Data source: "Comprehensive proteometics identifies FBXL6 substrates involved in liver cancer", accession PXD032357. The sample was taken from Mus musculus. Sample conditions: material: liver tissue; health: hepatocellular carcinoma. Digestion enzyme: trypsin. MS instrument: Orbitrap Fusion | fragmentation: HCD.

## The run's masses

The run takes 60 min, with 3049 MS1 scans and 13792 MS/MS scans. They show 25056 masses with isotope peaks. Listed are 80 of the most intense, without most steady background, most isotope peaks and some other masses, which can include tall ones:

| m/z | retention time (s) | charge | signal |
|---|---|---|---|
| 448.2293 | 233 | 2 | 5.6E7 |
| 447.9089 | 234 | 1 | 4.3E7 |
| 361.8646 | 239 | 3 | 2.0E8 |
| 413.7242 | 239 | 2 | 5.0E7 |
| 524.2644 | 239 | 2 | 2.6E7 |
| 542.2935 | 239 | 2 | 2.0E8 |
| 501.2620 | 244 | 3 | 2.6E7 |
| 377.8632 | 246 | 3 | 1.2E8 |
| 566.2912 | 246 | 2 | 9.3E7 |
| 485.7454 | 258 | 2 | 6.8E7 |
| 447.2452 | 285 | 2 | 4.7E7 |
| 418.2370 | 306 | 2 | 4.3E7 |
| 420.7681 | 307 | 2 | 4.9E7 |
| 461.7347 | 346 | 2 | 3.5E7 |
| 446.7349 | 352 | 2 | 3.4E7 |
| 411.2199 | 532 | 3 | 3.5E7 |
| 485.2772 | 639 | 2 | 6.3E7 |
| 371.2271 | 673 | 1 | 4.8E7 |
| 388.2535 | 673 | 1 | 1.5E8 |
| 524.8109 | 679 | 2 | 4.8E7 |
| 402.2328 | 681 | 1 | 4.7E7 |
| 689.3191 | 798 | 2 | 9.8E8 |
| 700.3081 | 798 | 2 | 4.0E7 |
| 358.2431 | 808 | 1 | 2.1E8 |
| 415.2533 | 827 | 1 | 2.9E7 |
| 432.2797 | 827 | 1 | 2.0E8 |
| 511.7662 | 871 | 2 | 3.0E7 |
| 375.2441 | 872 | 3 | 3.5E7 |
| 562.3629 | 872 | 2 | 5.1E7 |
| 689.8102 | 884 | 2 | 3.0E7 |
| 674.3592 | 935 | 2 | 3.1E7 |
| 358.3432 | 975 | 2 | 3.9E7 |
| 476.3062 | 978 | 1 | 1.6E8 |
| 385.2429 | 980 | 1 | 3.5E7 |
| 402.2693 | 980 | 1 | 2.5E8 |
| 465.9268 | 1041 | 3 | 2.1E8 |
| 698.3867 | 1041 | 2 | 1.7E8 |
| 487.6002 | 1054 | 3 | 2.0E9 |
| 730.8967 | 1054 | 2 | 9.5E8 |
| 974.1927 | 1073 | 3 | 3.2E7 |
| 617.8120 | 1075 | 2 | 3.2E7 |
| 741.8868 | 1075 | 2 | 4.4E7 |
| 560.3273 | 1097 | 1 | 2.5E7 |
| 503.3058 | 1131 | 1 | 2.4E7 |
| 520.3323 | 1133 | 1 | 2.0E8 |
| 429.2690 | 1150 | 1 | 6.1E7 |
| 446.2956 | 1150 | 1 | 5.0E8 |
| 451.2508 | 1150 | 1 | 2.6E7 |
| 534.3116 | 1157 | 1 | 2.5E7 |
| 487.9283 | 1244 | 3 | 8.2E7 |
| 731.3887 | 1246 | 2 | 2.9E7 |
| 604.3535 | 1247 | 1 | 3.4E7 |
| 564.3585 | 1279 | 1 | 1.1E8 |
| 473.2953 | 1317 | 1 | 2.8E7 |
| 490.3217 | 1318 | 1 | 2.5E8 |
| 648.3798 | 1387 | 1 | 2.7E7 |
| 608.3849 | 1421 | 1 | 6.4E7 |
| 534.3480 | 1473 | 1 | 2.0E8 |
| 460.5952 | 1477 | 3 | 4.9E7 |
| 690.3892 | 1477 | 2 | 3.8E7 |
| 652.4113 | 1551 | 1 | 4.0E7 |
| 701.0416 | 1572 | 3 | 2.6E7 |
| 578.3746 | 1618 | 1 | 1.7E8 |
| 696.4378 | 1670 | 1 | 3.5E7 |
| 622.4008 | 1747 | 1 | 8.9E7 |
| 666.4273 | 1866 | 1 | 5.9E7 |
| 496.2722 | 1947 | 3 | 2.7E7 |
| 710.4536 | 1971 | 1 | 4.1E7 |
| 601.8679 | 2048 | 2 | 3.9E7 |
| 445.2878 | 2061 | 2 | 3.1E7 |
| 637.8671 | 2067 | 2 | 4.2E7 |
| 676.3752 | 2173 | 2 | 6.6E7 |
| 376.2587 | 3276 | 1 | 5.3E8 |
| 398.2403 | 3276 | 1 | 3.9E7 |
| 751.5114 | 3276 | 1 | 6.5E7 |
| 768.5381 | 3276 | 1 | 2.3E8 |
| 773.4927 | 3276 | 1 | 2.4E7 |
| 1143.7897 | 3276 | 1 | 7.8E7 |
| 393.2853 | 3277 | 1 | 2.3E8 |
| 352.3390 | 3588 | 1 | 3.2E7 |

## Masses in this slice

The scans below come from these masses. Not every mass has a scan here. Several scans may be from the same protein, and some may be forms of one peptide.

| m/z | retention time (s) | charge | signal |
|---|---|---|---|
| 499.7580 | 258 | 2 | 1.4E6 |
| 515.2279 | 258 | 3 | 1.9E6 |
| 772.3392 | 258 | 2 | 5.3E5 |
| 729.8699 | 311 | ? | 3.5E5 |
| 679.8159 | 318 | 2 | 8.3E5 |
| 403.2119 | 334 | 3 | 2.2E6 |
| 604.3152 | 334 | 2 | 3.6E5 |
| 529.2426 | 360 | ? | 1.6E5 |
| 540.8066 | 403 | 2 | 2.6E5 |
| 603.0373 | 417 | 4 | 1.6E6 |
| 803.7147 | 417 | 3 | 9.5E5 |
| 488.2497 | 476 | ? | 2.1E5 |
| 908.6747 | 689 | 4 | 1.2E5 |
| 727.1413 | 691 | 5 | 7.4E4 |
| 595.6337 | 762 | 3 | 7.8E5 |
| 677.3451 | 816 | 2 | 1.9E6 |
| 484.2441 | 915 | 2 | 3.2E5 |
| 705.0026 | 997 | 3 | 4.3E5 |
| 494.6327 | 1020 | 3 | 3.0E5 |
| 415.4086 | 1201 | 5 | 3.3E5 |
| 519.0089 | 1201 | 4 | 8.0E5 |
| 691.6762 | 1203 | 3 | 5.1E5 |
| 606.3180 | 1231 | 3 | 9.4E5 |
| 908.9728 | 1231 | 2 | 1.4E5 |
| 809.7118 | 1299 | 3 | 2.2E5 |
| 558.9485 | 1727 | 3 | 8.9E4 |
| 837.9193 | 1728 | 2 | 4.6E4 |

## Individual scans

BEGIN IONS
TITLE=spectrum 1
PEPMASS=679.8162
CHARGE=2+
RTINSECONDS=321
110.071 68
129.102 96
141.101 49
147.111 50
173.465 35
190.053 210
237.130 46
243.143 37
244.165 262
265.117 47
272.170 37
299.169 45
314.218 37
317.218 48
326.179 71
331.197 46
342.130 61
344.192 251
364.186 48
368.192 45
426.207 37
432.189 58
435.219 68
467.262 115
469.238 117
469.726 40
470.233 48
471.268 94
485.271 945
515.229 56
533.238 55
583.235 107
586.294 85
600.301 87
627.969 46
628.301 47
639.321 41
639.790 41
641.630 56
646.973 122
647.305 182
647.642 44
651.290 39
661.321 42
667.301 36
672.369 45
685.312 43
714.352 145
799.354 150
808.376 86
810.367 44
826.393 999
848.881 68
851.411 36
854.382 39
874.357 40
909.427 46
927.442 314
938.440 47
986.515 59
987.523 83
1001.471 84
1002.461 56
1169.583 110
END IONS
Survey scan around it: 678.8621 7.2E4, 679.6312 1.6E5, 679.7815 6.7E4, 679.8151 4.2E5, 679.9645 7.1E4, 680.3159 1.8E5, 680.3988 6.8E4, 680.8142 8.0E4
Candidates: {"[Acetyl]-M[Oxidation]K[GG]TPEDPGSPK": "secure"}
Protein: Solute carrier family 23 member 1 (Slc23a1, Q9Z2J0)
Fragment ions: y1 at 147.111, y2 at 244.165, y3 at 331.197, y5 at 485.271, y5(2+) at 243.143, y6 at 600.301, y8 at 826.393, y9 at 927.442, y10 at 1169.583, b1 at 190.053, b2 at 432.189, b3 at 533.238, b6 at 874.357, y1-18 at 129.102, y5-18 at 467.262, y8-18 at 808.376, y9-18 at 909.427, b2-64 at 368.192, b3-64 at 469.238, b3-18 at 515.229, b6-64 at 810.367, int K[GG]T-18 at 326.179, int PED at 342.130, int K[GG]T at 344.192, int PEDPGS at 583.235

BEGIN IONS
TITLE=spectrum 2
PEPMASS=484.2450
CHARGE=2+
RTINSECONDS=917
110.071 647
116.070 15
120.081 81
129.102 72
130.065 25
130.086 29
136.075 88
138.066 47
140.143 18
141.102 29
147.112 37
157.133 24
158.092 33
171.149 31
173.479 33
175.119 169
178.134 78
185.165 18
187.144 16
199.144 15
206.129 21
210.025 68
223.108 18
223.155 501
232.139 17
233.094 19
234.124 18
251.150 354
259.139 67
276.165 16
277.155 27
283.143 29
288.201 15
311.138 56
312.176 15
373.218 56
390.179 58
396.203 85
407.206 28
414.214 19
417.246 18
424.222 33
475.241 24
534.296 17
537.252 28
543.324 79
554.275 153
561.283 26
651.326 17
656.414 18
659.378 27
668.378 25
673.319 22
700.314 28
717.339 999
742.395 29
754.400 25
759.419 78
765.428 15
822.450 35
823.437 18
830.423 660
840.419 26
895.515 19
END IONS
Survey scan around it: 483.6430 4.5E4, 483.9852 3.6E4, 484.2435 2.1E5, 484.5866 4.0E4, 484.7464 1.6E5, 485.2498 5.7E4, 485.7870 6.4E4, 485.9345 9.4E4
Candidates: {"HLYFMTR": "secure"}
Protein: Peroxisomal acyl-coenzyme A oxidase 2 (Acox2, Q9QXD1)
Fragment ions: y1 at 175.119, y2 at 276.165, y3 at 407.206, y4 at 554.275, y5 at 717.339, y6 at 830.423, b2 at 251.150, b3 at 414.214, b4 at 561.283, y1-17 at 158.092, y2-17 at 259.139, y3-17 at 390.179, y4-17 at 537.252, y5-17 at 700.314, b3-18 at 396.203, a2 at 223.155, precursor-18(2+) at 475.241, int MT at 233.094, int LY at 277.155, int YF-28 at 283.143, int YF at 311.138, int LYF at 424.222, imm H at 110.071, imm F at 120.081, imm Y at 136.075

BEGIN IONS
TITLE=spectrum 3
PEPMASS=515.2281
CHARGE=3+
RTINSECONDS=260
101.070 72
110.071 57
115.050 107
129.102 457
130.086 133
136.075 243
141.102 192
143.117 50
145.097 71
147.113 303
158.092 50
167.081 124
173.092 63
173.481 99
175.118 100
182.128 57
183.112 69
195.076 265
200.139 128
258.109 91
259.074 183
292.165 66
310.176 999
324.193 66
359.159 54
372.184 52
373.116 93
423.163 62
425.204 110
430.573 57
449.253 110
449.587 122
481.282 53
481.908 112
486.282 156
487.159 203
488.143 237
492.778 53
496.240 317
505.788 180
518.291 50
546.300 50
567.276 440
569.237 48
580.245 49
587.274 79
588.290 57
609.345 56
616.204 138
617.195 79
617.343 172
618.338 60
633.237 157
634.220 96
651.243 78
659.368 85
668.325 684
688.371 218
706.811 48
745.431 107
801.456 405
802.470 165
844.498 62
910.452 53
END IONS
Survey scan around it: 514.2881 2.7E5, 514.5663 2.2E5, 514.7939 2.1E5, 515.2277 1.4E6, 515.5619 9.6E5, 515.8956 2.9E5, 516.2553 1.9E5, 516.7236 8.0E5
Candidates: {"QM[Oxidation]NDEK[GG]TAADYK": "secure"}
Protein: Ubiquitin-like protein NEDD8 (Nedd8, P29595)
Fragment ions: y1 at 147.113, y2 at 310.176, y3 at 425.204, y4 at 496.240, y5 at 567.276, y6 at 668.325, y1-18 at 129.102, y1-17 at 130.086, y2-18 at 292.165, b2-17 at 259.074, b3-17 at 373.116, b4-18 at 487.159, b4-17 at 488.143, b5-18 at 616.204, a1 at 101.070, int TA-28 at 145.097, int TA at 173.092, int AAD at 258.109, int TAAD at 359.159, int EK[GG] at 372.184, imm Y at 136.075

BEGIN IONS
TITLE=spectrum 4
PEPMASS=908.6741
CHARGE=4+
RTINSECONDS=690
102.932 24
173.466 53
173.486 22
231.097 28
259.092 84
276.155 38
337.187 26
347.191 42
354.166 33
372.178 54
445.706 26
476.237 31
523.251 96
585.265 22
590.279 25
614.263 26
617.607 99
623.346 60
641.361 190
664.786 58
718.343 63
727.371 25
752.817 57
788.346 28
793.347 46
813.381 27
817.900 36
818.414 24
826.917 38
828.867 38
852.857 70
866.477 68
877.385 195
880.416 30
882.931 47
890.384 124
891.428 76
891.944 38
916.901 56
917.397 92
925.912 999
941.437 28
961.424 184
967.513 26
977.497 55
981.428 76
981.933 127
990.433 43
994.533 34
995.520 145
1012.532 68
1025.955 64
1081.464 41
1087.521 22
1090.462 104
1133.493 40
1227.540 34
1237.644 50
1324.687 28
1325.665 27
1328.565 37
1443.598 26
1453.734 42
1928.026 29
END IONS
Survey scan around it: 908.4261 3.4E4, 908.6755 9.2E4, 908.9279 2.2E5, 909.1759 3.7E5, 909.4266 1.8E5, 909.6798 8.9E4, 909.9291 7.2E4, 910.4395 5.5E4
Candidates: {"EELLRPQEK[GG]SEQAEPPAAADTHEAGDQNEAEK": "secure"}
Protein: Na(+)/H(+) exchange regulatory cofactor NHE-RF1 (Nherf1, P70441)
Fragment ions: y2 at 276.155, y3 at 347.191, y4 at 476.237, y5 at 590.279, y6 at 718.343, y8 at 890.384, y9 at 961.424, y10 at 1090.462, y11 at 1227.540, y11(2+) at 614.263, y12 at 1328.565, y12(2+) at 664.786, y13 at 1443.598, y15(2+) at 793.347, y16(2+) at 828.867, y17(2+) at 877.385, y17(3+) at 585.265, y18(2+) at 925.912, y18(3+) at 617.607, y19(2+) at 990.433, y20(2+) at 1025.955, y29(3+) at 1087.521, b2 at 259.092, b3 at 372.178, b5 at 641.361, b7 at 866.477, b8 at 995.520, b9 at 1237.644, b10 at 1324.687, b11 at 1453.734, b11(2+) at 727.371, b13(2+) at 826.917, b14(2+) at 891.428, y18-18(2+) at 916.901, y18-17(2+) at 917.397, y19-18(2+) at 981.428, y19-17(2+) at 981.933, y21-17(2+) at 1081.464, b3-18 at 354.166, b5-18 at 623.346, b8-18 at 977.497, b13-18(2+) at 817.900, b13-17(2+) at 818.414, b14-17(2+) at 882.931, a2 at 231.097, int PPAA at 337.187, int PPAAAD at 523.251

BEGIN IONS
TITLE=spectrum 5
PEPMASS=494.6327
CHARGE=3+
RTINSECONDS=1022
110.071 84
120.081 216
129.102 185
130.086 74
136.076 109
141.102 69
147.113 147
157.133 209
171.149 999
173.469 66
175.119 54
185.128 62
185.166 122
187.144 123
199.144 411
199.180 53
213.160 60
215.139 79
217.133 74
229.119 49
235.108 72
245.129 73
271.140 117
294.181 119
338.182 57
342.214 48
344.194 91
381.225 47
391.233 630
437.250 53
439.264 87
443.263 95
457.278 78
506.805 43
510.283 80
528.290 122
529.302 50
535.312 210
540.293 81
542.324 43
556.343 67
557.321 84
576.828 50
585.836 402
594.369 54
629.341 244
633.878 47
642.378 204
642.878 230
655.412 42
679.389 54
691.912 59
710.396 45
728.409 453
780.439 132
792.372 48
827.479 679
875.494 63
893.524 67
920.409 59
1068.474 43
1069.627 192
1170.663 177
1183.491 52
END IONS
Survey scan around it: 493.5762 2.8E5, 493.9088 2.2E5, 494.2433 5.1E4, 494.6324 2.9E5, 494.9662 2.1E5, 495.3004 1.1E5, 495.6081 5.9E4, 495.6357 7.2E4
Candidates: {"VVITK[GG]VVTHPFK": "secure"}
Protein: NADPH oxidase 2 (Cybb, Q61093)
Fragment ions: y1 at 147.113, y2 at 294.181, y3 at 391.233, y4 at 528.290, y5 at 629.341, y6 at 728.409, y7 at 827.479, y8(2+) at 535.312, y9 at 1170.663, y9(2+) at 585.836, y10(2+) at 642.378, y11(2+) at 691.912, b2 at 199.144, b5 at 655.412, y1-18 at 129.102, y1-17 at 130.086, y4-18 at 510.283, y6-18 at 710.396, y9-18(2+) at 576.828, a2 at 171.149, int VI-28 at 185.166, int IT-28 at 187.144, int VI at 213.160, int IT at 215.139, int PF-28 at 217.133, int PF at 245.129, int VTH at 338.182, int K[GG]V at 342.214, int TK[GG] at 344.194, int VVTH at 437.250, int ITK[GG]-18 at 439.264, int TK[GG]V at 443.263, int ITK[GG] at 457.278, int VITK[GG] at 556.343, imm H at 110.071, imm F at 120.081, y10(2+)+i at 642.878

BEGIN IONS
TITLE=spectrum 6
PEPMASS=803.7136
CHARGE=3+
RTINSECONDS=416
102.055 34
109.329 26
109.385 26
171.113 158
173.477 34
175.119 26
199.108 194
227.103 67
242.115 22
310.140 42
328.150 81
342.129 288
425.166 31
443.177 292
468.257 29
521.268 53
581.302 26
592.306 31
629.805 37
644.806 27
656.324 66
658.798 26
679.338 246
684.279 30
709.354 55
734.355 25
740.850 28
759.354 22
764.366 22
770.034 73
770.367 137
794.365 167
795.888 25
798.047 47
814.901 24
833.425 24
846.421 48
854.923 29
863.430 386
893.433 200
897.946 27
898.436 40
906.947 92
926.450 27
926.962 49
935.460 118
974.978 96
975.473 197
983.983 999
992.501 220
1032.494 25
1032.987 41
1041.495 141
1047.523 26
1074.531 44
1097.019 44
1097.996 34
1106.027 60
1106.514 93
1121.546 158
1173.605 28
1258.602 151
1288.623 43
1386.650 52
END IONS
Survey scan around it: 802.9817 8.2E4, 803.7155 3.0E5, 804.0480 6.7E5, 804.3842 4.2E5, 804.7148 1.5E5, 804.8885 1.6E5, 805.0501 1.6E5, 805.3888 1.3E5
Candidates: {"TPEDPGSPK[GG]QHEVVDSAGTSTR": "secure"}
Protein: Solute carrier family 23 member 1 (Slc23a1, Q9Z2J0)
Fragment ions: y1 at 175.119, y5 at 521.268, y6 at 592.306, y7 at 679.338, y8 at 794.365, y9 at 893.433, y10 at 992.501, y11 at 1121.546, y12 at 1258.602, y12(2+) at 629.805, y13 at 1386.650, y14(2+) at 814.901, y15(2+) at 863.430, y16(2+) at 906.947, y17(2+) at 935.460, y18(2+) at 983.983, y19(2+) at 1041.495, y20(2+) at 1106.027, y21(3+) at 770.034, b2 at 199.108, b3 at 328.150, b4 at 443.177, b7 at 684.279, b11(2+) at 644.806, y10-17 at 975.473, y15-17(2+) at 854.923, y16-18(2+) at 897.946, y16-17(2+) at 898.436, y17-18(2+) at 926.450, y18-18(2+) at 974.978, y19-18(2+) at 1032.494, y19-17(2+) at 1032.987, y20-18(2+) at 1097.019, b3-18 at 310.140, b4-18 at 425.166, a2 at 171.113, precursor-17(3+) at 798.047, int PE at 227.103, int PGS at 242.115, int PED at 342.129, int PK[GG]Q at 468.257, int PGSPK[GG] at 581.302, int PK[GG]QHE at 734.355, int PK[GG]QHEV at 833.425, imm E at 102.055, y21(3+)+i at 770.367

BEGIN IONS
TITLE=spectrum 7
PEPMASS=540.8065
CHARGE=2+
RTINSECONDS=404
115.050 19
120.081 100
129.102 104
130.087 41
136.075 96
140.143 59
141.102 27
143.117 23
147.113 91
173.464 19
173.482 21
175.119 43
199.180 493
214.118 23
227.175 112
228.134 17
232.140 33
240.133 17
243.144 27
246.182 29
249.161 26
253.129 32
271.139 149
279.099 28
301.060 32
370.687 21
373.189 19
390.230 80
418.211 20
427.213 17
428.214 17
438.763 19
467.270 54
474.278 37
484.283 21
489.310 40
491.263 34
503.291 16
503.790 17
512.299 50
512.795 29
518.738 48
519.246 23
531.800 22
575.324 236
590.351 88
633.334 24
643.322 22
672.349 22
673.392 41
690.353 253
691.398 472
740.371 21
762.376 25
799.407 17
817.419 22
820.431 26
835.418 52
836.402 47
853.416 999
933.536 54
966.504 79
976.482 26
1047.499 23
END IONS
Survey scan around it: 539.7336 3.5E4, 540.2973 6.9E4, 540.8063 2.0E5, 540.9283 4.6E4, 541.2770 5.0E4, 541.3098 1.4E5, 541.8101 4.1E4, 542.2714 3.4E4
Candidates: {"FK[GG]TTVGSVK": "secure"}
Protein: AP-1 complex subunit mu-1 (Ap1m1, P35585)
Fragment ions: y1 at 147.113, y2 at 246.182, y4 at 390.230, y5 at 489.310, y6 at 590.351, y7 at 691.398, y8 at 933.536, y8(2+) at 467.270, b3 at 491.263, b7 at 835.418, b7(2+) at 418.211, y1-18 at 129.102, y1-17 at 130.087, y7-18 at 673.392, b2-17 at 373.189, b7-18 at 817.419, precursor-18(2+) at 531.800, imm F at 120.081

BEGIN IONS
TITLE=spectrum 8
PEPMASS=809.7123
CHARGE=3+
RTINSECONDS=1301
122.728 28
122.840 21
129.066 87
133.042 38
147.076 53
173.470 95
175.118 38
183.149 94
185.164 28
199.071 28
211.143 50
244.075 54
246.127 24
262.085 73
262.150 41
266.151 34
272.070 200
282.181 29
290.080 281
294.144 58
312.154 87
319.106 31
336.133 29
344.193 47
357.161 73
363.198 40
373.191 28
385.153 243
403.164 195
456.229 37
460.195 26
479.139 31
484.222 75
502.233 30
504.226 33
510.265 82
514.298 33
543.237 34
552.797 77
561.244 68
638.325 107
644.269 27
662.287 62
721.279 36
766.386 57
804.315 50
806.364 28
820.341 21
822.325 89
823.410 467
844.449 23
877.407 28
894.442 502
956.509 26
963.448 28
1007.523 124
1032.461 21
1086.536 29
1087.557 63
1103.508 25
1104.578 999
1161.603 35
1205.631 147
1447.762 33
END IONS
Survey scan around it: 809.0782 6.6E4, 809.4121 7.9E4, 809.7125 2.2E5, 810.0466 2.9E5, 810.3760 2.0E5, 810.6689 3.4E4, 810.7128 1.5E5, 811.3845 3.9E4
Candidates: {"EC[Carbamidomethyl]LVC[Carbamidomethyl]TGC[Carbamidomethyl]K[GG]TPLAGQQFTSR": "secure"}
Protein: Four and a half LIM domains protein 3 (Fhl3, Q9R059)
Fragment ions: y1 at 175.118, y2 at 262.150, y3 at 363.198, y4 at 510.265, y5 at 638.325, y6 at 766.386, y7 at 823.410, y8 at 894.442, y9 at 1007.523, y10 at 1104.578, y10(2+) at 552.797, y11 at 1205.631, y12 at 1447.762, y16(2+) at 963.448, b2 at 290.080, b3 at 403.164, b4 at 502.233, b7 at 820.341, b10(2+) at 662.287, y8-17 at 877.407, y10-17 at 1087.557, b2-18 at 272.070, b3-18 at 385.153, b4-18 at 484.222, a2 at 262.085, int AG at 129.066, int PL-28 at 183.149, int PL at 211.143, int PLA at 282.181, int C[Carbamidomethyl]TG at 319.106, int K[GG]T at 344.193, int C[Carbamidomethyl]LV at 373.191, int GC[Carbamidomethyl]K[GG] at 460.195, int C[Carbamidomethyl]TGC[Carbamidomethyl] at 479.139, int C[Carbamidomethyl]K[GG]T at 504.226, int TGC[Carbamidomethyl]K[GG] at 561.244, imm C(cam) at 133.042

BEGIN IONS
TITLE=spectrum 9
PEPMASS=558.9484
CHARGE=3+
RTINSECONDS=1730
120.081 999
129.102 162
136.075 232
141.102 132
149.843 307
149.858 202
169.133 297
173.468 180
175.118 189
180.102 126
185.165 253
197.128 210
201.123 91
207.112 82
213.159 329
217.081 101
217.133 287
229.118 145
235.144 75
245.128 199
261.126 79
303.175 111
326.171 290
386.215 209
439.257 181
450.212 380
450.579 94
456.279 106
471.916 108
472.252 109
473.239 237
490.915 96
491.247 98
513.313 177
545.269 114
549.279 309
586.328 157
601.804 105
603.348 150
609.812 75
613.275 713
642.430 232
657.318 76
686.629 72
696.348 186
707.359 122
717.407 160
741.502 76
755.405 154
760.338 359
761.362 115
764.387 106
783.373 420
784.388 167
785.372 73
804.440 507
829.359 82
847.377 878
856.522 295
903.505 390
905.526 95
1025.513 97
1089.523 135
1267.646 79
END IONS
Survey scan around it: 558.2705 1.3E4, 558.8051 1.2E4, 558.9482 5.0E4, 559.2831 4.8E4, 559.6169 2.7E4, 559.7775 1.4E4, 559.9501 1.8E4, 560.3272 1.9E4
Candidates: {"FPVEIK[GG]SFYM[Oxidation]QR": "secure"}
Protein: Asparagine--tRNA ligase, cytoplasmic (Nars1, Q8BP47)
Fragment ions: y1 at 175.118, y2 at 303.175, y3 at 450.212, y4 at 613.275, y5 at 760.338, y6 at 847.377, y7 at 1089.523, y7(2+) at 545.269, y8(2+) at 601.804, y11(2+) at 764.387, b2 at 245.128, b4 at 473.239, b5 at 586.328, y3-64 at 386.215, y4-64 at 549.279, y5-64 at 696.348, y6-64 at 783.373, y6-18 at 829.359, y7-64 at 1025.513, y9-64 at 1267.646, y9-18(2+) at 657.318, a2 at 217.133, int PV-28 at 169.133, int PV at 197.128, int VE-28 at 201.123, int VE at 229.118, int PVE at 326.171, int PVEI at 439.257, imm F at 120.081, imm Y at 136.075

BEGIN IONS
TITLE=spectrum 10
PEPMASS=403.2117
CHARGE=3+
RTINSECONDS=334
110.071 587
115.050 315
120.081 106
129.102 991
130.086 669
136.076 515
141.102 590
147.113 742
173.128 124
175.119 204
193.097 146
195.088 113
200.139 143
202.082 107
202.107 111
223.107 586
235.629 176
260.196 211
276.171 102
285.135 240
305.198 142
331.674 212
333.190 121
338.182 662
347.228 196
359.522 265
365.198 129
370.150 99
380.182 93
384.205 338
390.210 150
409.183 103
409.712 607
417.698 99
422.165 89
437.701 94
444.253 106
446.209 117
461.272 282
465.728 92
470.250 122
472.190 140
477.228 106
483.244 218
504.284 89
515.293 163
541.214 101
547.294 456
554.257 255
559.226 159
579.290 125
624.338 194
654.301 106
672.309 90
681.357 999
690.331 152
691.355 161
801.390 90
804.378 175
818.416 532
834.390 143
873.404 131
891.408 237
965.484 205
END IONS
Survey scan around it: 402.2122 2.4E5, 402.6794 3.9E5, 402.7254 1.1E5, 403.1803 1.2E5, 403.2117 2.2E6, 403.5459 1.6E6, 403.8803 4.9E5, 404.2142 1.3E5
Candidates: {"K[GG]FHGYNSLK": "secure"}
Protein: Monoacylglycerol lipase ABHD2 (Abhd2, Q9QXM0)
Fragment ions: y1 at 147.113, y2 at 260.196, y3 at 347.228, y4 at 461.272, y5 at 624.338, y6 at 681.357, y7 at 818.416, y7(2+) at 409.712, y8 at 965.484, y8(2+) at 483.244, b2 at 390.210, y1-18 at 129.102, y1-17 at 130.086, y7-17 at 801.390, int HG at 195.088, int NS at 202.082, int FH at 285.135, int GYNS at 422.165, int HGYN at 472.190, imm H at 110.071, imm F at 120.081, imm Y at 136.076

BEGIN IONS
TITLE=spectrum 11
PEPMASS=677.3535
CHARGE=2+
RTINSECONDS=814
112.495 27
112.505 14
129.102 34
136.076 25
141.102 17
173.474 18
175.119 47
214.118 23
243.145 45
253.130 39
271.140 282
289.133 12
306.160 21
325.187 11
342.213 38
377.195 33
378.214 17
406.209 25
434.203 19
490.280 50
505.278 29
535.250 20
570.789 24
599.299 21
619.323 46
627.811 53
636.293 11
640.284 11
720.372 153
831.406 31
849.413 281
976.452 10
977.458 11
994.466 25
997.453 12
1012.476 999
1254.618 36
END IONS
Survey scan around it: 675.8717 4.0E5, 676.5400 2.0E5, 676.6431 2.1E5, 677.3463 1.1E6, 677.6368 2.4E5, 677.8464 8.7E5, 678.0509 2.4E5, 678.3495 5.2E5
Candidates: no peptide assigned

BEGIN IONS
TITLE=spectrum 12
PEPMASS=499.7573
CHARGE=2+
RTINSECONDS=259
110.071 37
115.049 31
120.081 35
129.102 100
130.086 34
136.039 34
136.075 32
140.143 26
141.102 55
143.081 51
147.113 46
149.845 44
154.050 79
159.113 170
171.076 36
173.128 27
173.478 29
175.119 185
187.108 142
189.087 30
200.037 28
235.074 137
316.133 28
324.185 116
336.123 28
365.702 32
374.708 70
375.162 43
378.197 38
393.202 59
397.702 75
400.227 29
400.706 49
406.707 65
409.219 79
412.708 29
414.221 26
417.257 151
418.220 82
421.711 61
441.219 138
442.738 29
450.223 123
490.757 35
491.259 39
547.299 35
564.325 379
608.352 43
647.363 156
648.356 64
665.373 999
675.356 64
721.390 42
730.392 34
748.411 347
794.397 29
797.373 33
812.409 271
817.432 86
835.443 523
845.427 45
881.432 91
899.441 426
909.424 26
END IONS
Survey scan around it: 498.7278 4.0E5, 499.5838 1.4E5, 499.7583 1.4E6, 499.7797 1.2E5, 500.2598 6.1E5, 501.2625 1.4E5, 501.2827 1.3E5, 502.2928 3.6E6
Candidates: {"VSM[Oxidation]TFK[GG]R": "secure"}
Protein: Lysosomal-associated transmembrane protein 4A (Laptm4a, Q60961)
Fragment ions: y1 at 175.119, y2 at 417.257, y3 at 564.325, y4 at 665.373, y5 at 812.409, y5(2+) at 406.707, y6 at 899.441, y6(2+) at 450.223, b2 at 187.108, y2-17 at 400.227, y3-17 at 547.299, y4-18 at 647.363, y4-18(2+) at 324.185, y5-64 at 748.411, y5-18 at 794.397, y5-64(2+) at 374.708, y5-18(2+) at 397.702, y6-64 at 835.443, y6-18 at 881.432, y6-18(2+) at 441.219, b3-18 at 316.133, a2 at 159.113, precursor-18(2+) at 490.757, int SM[Oxidation] at 235.074, int SM[Oxidation]T at 336.123, int TFK[GG] at 491.259, imm F at 120.081

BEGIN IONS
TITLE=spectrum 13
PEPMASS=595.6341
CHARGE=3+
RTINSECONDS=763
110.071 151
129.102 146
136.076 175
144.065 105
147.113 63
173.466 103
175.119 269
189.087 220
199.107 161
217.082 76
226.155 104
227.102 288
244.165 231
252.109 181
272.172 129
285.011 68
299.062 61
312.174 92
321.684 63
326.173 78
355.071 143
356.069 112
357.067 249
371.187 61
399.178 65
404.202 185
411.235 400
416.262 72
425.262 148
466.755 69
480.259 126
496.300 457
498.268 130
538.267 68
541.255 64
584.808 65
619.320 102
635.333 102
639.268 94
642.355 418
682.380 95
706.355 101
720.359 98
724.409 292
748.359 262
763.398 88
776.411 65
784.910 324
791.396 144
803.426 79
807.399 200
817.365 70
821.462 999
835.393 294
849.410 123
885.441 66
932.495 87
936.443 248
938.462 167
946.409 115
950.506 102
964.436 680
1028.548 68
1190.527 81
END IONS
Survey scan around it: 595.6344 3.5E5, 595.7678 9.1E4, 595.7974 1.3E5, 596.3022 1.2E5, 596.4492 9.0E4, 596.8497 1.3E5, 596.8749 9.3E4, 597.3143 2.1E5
Candidates: {"EAVEK[GG]LDNEPEIQR at M+1": "uncertain"}
Protein: Peroxisomal acyl-coenzyme A oxidase 2 (Acox2, Q9QXD1), if the peptide is right
Fragment ions: y1 at 175.119, y3 at 416.262, y5 at 642.355, y5(2+) at 321.684, y7 at 885.441

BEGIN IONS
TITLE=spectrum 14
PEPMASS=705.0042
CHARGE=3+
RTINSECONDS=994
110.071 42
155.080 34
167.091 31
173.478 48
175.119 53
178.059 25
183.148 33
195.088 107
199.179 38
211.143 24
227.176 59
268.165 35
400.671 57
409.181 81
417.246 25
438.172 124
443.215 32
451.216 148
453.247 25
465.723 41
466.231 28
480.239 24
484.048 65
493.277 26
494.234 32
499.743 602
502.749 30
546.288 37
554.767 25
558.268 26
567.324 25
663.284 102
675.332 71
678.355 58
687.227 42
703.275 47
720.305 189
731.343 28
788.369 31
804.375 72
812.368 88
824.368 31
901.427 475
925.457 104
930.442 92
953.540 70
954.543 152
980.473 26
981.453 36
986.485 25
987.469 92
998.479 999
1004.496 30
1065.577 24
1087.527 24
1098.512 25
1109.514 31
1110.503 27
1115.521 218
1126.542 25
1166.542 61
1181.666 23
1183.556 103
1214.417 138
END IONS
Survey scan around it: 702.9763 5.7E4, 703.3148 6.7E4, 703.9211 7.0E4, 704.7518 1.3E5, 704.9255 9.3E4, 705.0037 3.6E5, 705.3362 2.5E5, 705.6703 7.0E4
Candidates: {"GGGHEPQGPLGQPPEEELER": "secure"}
Protein: Thyroid receptor-interacting protein 6 (Trip6, Q9Z1Y4)
Fragment ions: y1 at 175.119, y3 at 417.246, y4 at 546.288, y5 at 675.332, y6 at 804.375, y7 at 901.427, y7(2+) at 451.216, y8 at 998.479, y8(2+) at 499.743, y9 at 1126.542, y10 at 1183.556, b5 at 438.172, b7 at 663.284, b8 at 720.305, b9(2+) at 409.181, b10 at 930.442, b10(2+) at 465.723, b11 at 987.469, b11(2+) at 494.234, b12 at 1115.521, b12(2+) at 558.268, y8-18 at 980.473, y8-17 at 981.453, y9-17 at 1109.514, y9-18(2+) at 554.767, y10-17 at 1166.542, b8-17 at 703.275, b9-17(2+) at 400.671, a12 at 1087.527, int GP at 155.080, int GH-28 at 167.091, int PL-28 at 183.148, int GH at 195.088, int PL at 211.143, int GPL at 268.165, int PQGPL at 493.277, imm H at 110.071

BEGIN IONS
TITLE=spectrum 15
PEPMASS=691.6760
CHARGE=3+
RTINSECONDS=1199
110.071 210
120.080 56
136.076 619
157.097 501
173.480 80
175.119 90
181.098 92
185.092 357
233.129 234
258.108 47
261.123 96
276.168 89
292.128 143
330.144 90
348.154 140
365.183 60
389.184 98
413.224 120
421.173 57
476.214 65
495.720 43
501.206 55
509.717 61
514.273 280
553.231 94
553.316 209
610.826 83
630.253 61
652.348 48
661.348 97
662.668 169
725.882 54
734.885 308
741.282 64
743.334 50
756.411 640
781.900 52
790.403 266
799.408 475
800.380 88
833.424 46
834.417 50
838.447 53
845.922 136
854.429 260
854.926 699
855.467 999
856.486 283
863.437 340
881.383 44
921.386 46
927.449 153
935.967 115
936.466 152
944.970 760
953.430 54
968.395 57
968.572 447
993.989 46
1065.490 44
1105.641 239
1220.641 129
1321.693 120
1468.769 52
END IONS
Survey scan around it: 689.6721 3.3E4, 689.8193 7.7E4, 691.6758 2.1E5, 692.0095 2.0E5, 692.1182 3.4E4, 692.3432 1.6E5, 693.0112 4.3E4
Candidates: {"SPYQEFTDHLVK[GG]THTR": "secure"}
Protein: Small ribosomal subunit protein uS5 (Rps2, P25444)
Fragment ions: y1 at 175.119, y2 at 276.168, y3 at 413.224, y4 at 514.273, y5 at 756.411, y6 at 855.467, y7 at 968.572, y8(2+) at 553.316, y9 at 1220.641, y9(2+) at 610.826, y10 at 1321.693, y10(2+) at 661.348, y11 at 1468.769, y11(2+) at 734.885, y12(2+) at 799.408, y13(2+) at 863.437, y14(2+) at 944.970, y15(3+) at 662.668, b2 at 185.092, b3 at 348.154, b4 at 476.214, b8 at 968.395, b9(2+) at 553.231, y6-17 at 838.447, y10-18(2+) at 652.348, y11-18(2+) at 725.882, y12-18(2+) at 790.403, y13-18(2+) at 854.429, y13-17(2+) at 854.926, y14-18(2+) at 935.967, y14-17(2+) at 936.466, b3-18 at 330.144, a2 at 157.097, int PY-28 at 233.129, int QE at 258.108, int PY at 261.123, int YQ at 292.128, int PYQ at 389.184, int YQE at 421.173, int FTDH at 501.206, imm H at 110.071, imm F at 120.080, imm Y at 136.076

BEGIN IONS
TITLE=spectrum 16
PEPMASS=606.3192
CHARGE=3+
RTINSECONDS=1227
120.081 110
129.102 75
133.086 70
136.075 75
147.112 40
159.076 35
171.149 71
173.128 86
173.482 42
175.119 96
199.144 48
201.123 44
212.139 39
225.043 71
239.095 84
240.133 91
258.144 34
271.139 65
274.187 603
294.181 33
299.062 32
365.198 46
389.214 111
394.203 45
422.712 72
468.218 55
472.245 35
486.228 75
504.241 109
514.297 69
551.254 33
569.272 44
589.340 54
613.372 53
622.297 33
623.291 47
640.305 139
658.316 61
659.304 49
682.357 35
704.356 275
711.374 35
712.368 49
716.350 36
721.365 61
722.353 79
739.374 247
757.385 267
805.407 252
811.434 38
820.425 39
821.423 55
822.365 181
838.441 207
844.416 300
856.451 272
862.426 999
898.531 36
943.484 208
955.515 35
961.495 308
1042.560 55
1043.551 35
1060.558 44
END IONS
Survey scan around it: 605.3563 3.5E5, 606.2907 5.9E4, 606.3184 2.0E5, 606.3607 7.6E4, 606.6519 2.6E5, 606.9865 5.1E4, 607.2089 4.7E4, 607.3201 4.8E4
Candidates: {"ENK[GG]TAVVVGTVTDDVR": "secure"}
Protein: Large ribosomal subunit protein eL18 (Rpl18, P35980)
Fragment ions: y1 at 175.119, y2 at 274.187, y3 at 389.214, y4 at 504.241, y6 at 704.356, y7 at 805.407, y8 at 862.426, y9 at 961.495, y10 at 1060.558, b3 at 486.228, b5 at 658.316, b6 at 757.385, b7 at 856.451, b8 at 955.515, y7-18(2+) at 394.203, y8-18 at 844.416, y8-18(2+) at 422.712, y9-18 at 943.484, y9-18(2+) at 472.245, y10-18 at 1042.560, b3-18 at 468.218, b4-18 at 569.272, b5-18 at 640.305, b6-18 at 739.374, b7-18 at 838.441, int GT at 159.076, int VV-28 at 171.149, int TV-28 at 173.128, int VV at 199.144, int TV at 201.123, int VGT-18 at 240.133, int VGT at 258.144, int K[GG]TAV at 514.297

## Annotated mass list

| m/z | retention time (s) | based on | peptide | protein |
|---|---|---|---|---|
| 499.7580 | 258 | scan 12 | VSM[Oxidation]TFK[GG]R | Laptm4a |
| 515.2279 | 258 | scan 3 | QM[Oxidation]NDEK[GG]TAADYK | Nedd8 |
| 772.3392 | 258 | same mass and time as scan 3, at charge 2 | QM[Oxidation]NDEK[GG]TAADYK | Nedd8 |
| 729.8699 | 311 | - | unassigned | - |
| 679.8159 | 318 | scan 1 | [Acetyl]-M[Oxidation]K[GG]TPEDPGSPK | Slc23a1 |
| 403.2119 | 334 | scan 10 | K[GG]FHGYNSLK | Abhd2 |
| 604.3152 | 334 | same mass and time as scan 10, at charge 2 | K[GG]FHGYNSLK | Abhd2 |
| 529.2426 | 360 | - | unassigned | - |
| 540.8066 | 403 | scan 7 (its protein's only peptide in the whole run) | FK[GG]TTVGSVK | Ap1m1 (rests on one peptide) |
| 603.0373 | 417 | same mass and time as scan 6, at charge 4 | TPEDPGSPK[GG]QHEVVDSAGTSTR | Slc23a1 |
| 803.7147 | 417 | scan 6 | TPEDPGSPK[GG]QHEVVDSAGTSTR | Slc23a1 |
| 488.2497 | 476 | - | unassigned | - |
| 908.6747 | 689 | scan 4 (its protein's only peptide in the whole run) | EELLRPQEK[GG]SEQAEPPAAADTHEAGDQNEAEK | Nherf1 (rests on one peptide) |
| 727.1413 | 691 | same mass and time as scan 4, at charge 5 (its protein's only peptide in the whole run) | EELLRPQEK[GG]SEQAEPPAAADTHEAGDQNEAEK | Nherf1 (rests on one peptide) |
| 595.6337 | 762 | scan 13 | EAVEK[GG]LDNEPEIQR at M+1 (only a guess) | Acox2, if the peptide is right |
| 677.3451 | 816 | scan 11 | unassigned | - |
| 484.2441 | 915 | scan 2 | HLYFMTR | Acox2 |
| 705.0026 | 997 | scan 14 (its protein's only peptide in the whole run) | GGGHEPQGPLGQPPEEELER | Trip6 (rests on one peptide) |
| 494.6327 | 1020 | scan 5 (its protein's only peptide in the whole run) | VVITK[GG]VVTHPFK | Cybb (rests on one peptide) |
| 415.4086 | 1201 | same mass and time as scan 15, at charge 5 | SPYQEFTDHLVK[GG]THTR | Rps2 |
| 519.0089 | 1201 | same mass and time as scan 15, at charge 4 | SPYQEFTDHLVK[GG]THTR | Rps2 |
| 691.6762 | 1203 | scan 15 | SPYQEFTDHLVK[GG]THTR | Rps2 |
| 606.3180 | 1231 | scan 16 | ENK[GG]TAVVVGTVTDDVR | Rpl18 |
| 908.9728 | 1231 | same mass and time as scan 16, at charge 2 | ENK[GG]TAVVVGTVTDDVR | Rpl18 |
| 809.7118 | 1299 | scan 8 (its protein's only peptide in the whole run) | EC[Carbamidomethyl]LVC[Carbamidomethyl]TGC[Carbamidomethyl]K[GG]TPLAGQQFTSR | Fhl3 (rests on one peptide) |
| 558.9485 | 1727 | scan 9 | FPVEIK[GG]SFYM[Oxidation]QR | Nars1 |
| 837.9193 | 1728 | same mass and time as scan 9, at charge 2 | FPVEIK[GG]SFYM[Oxidation]QR | Nars1 |

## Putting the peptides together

- Scans 1 and 6: 2 peptides of Solute carrier family 23 member 1 (Slc23a1, Q9Z2J0). These scans cover residues 1-24 of its 605 residues.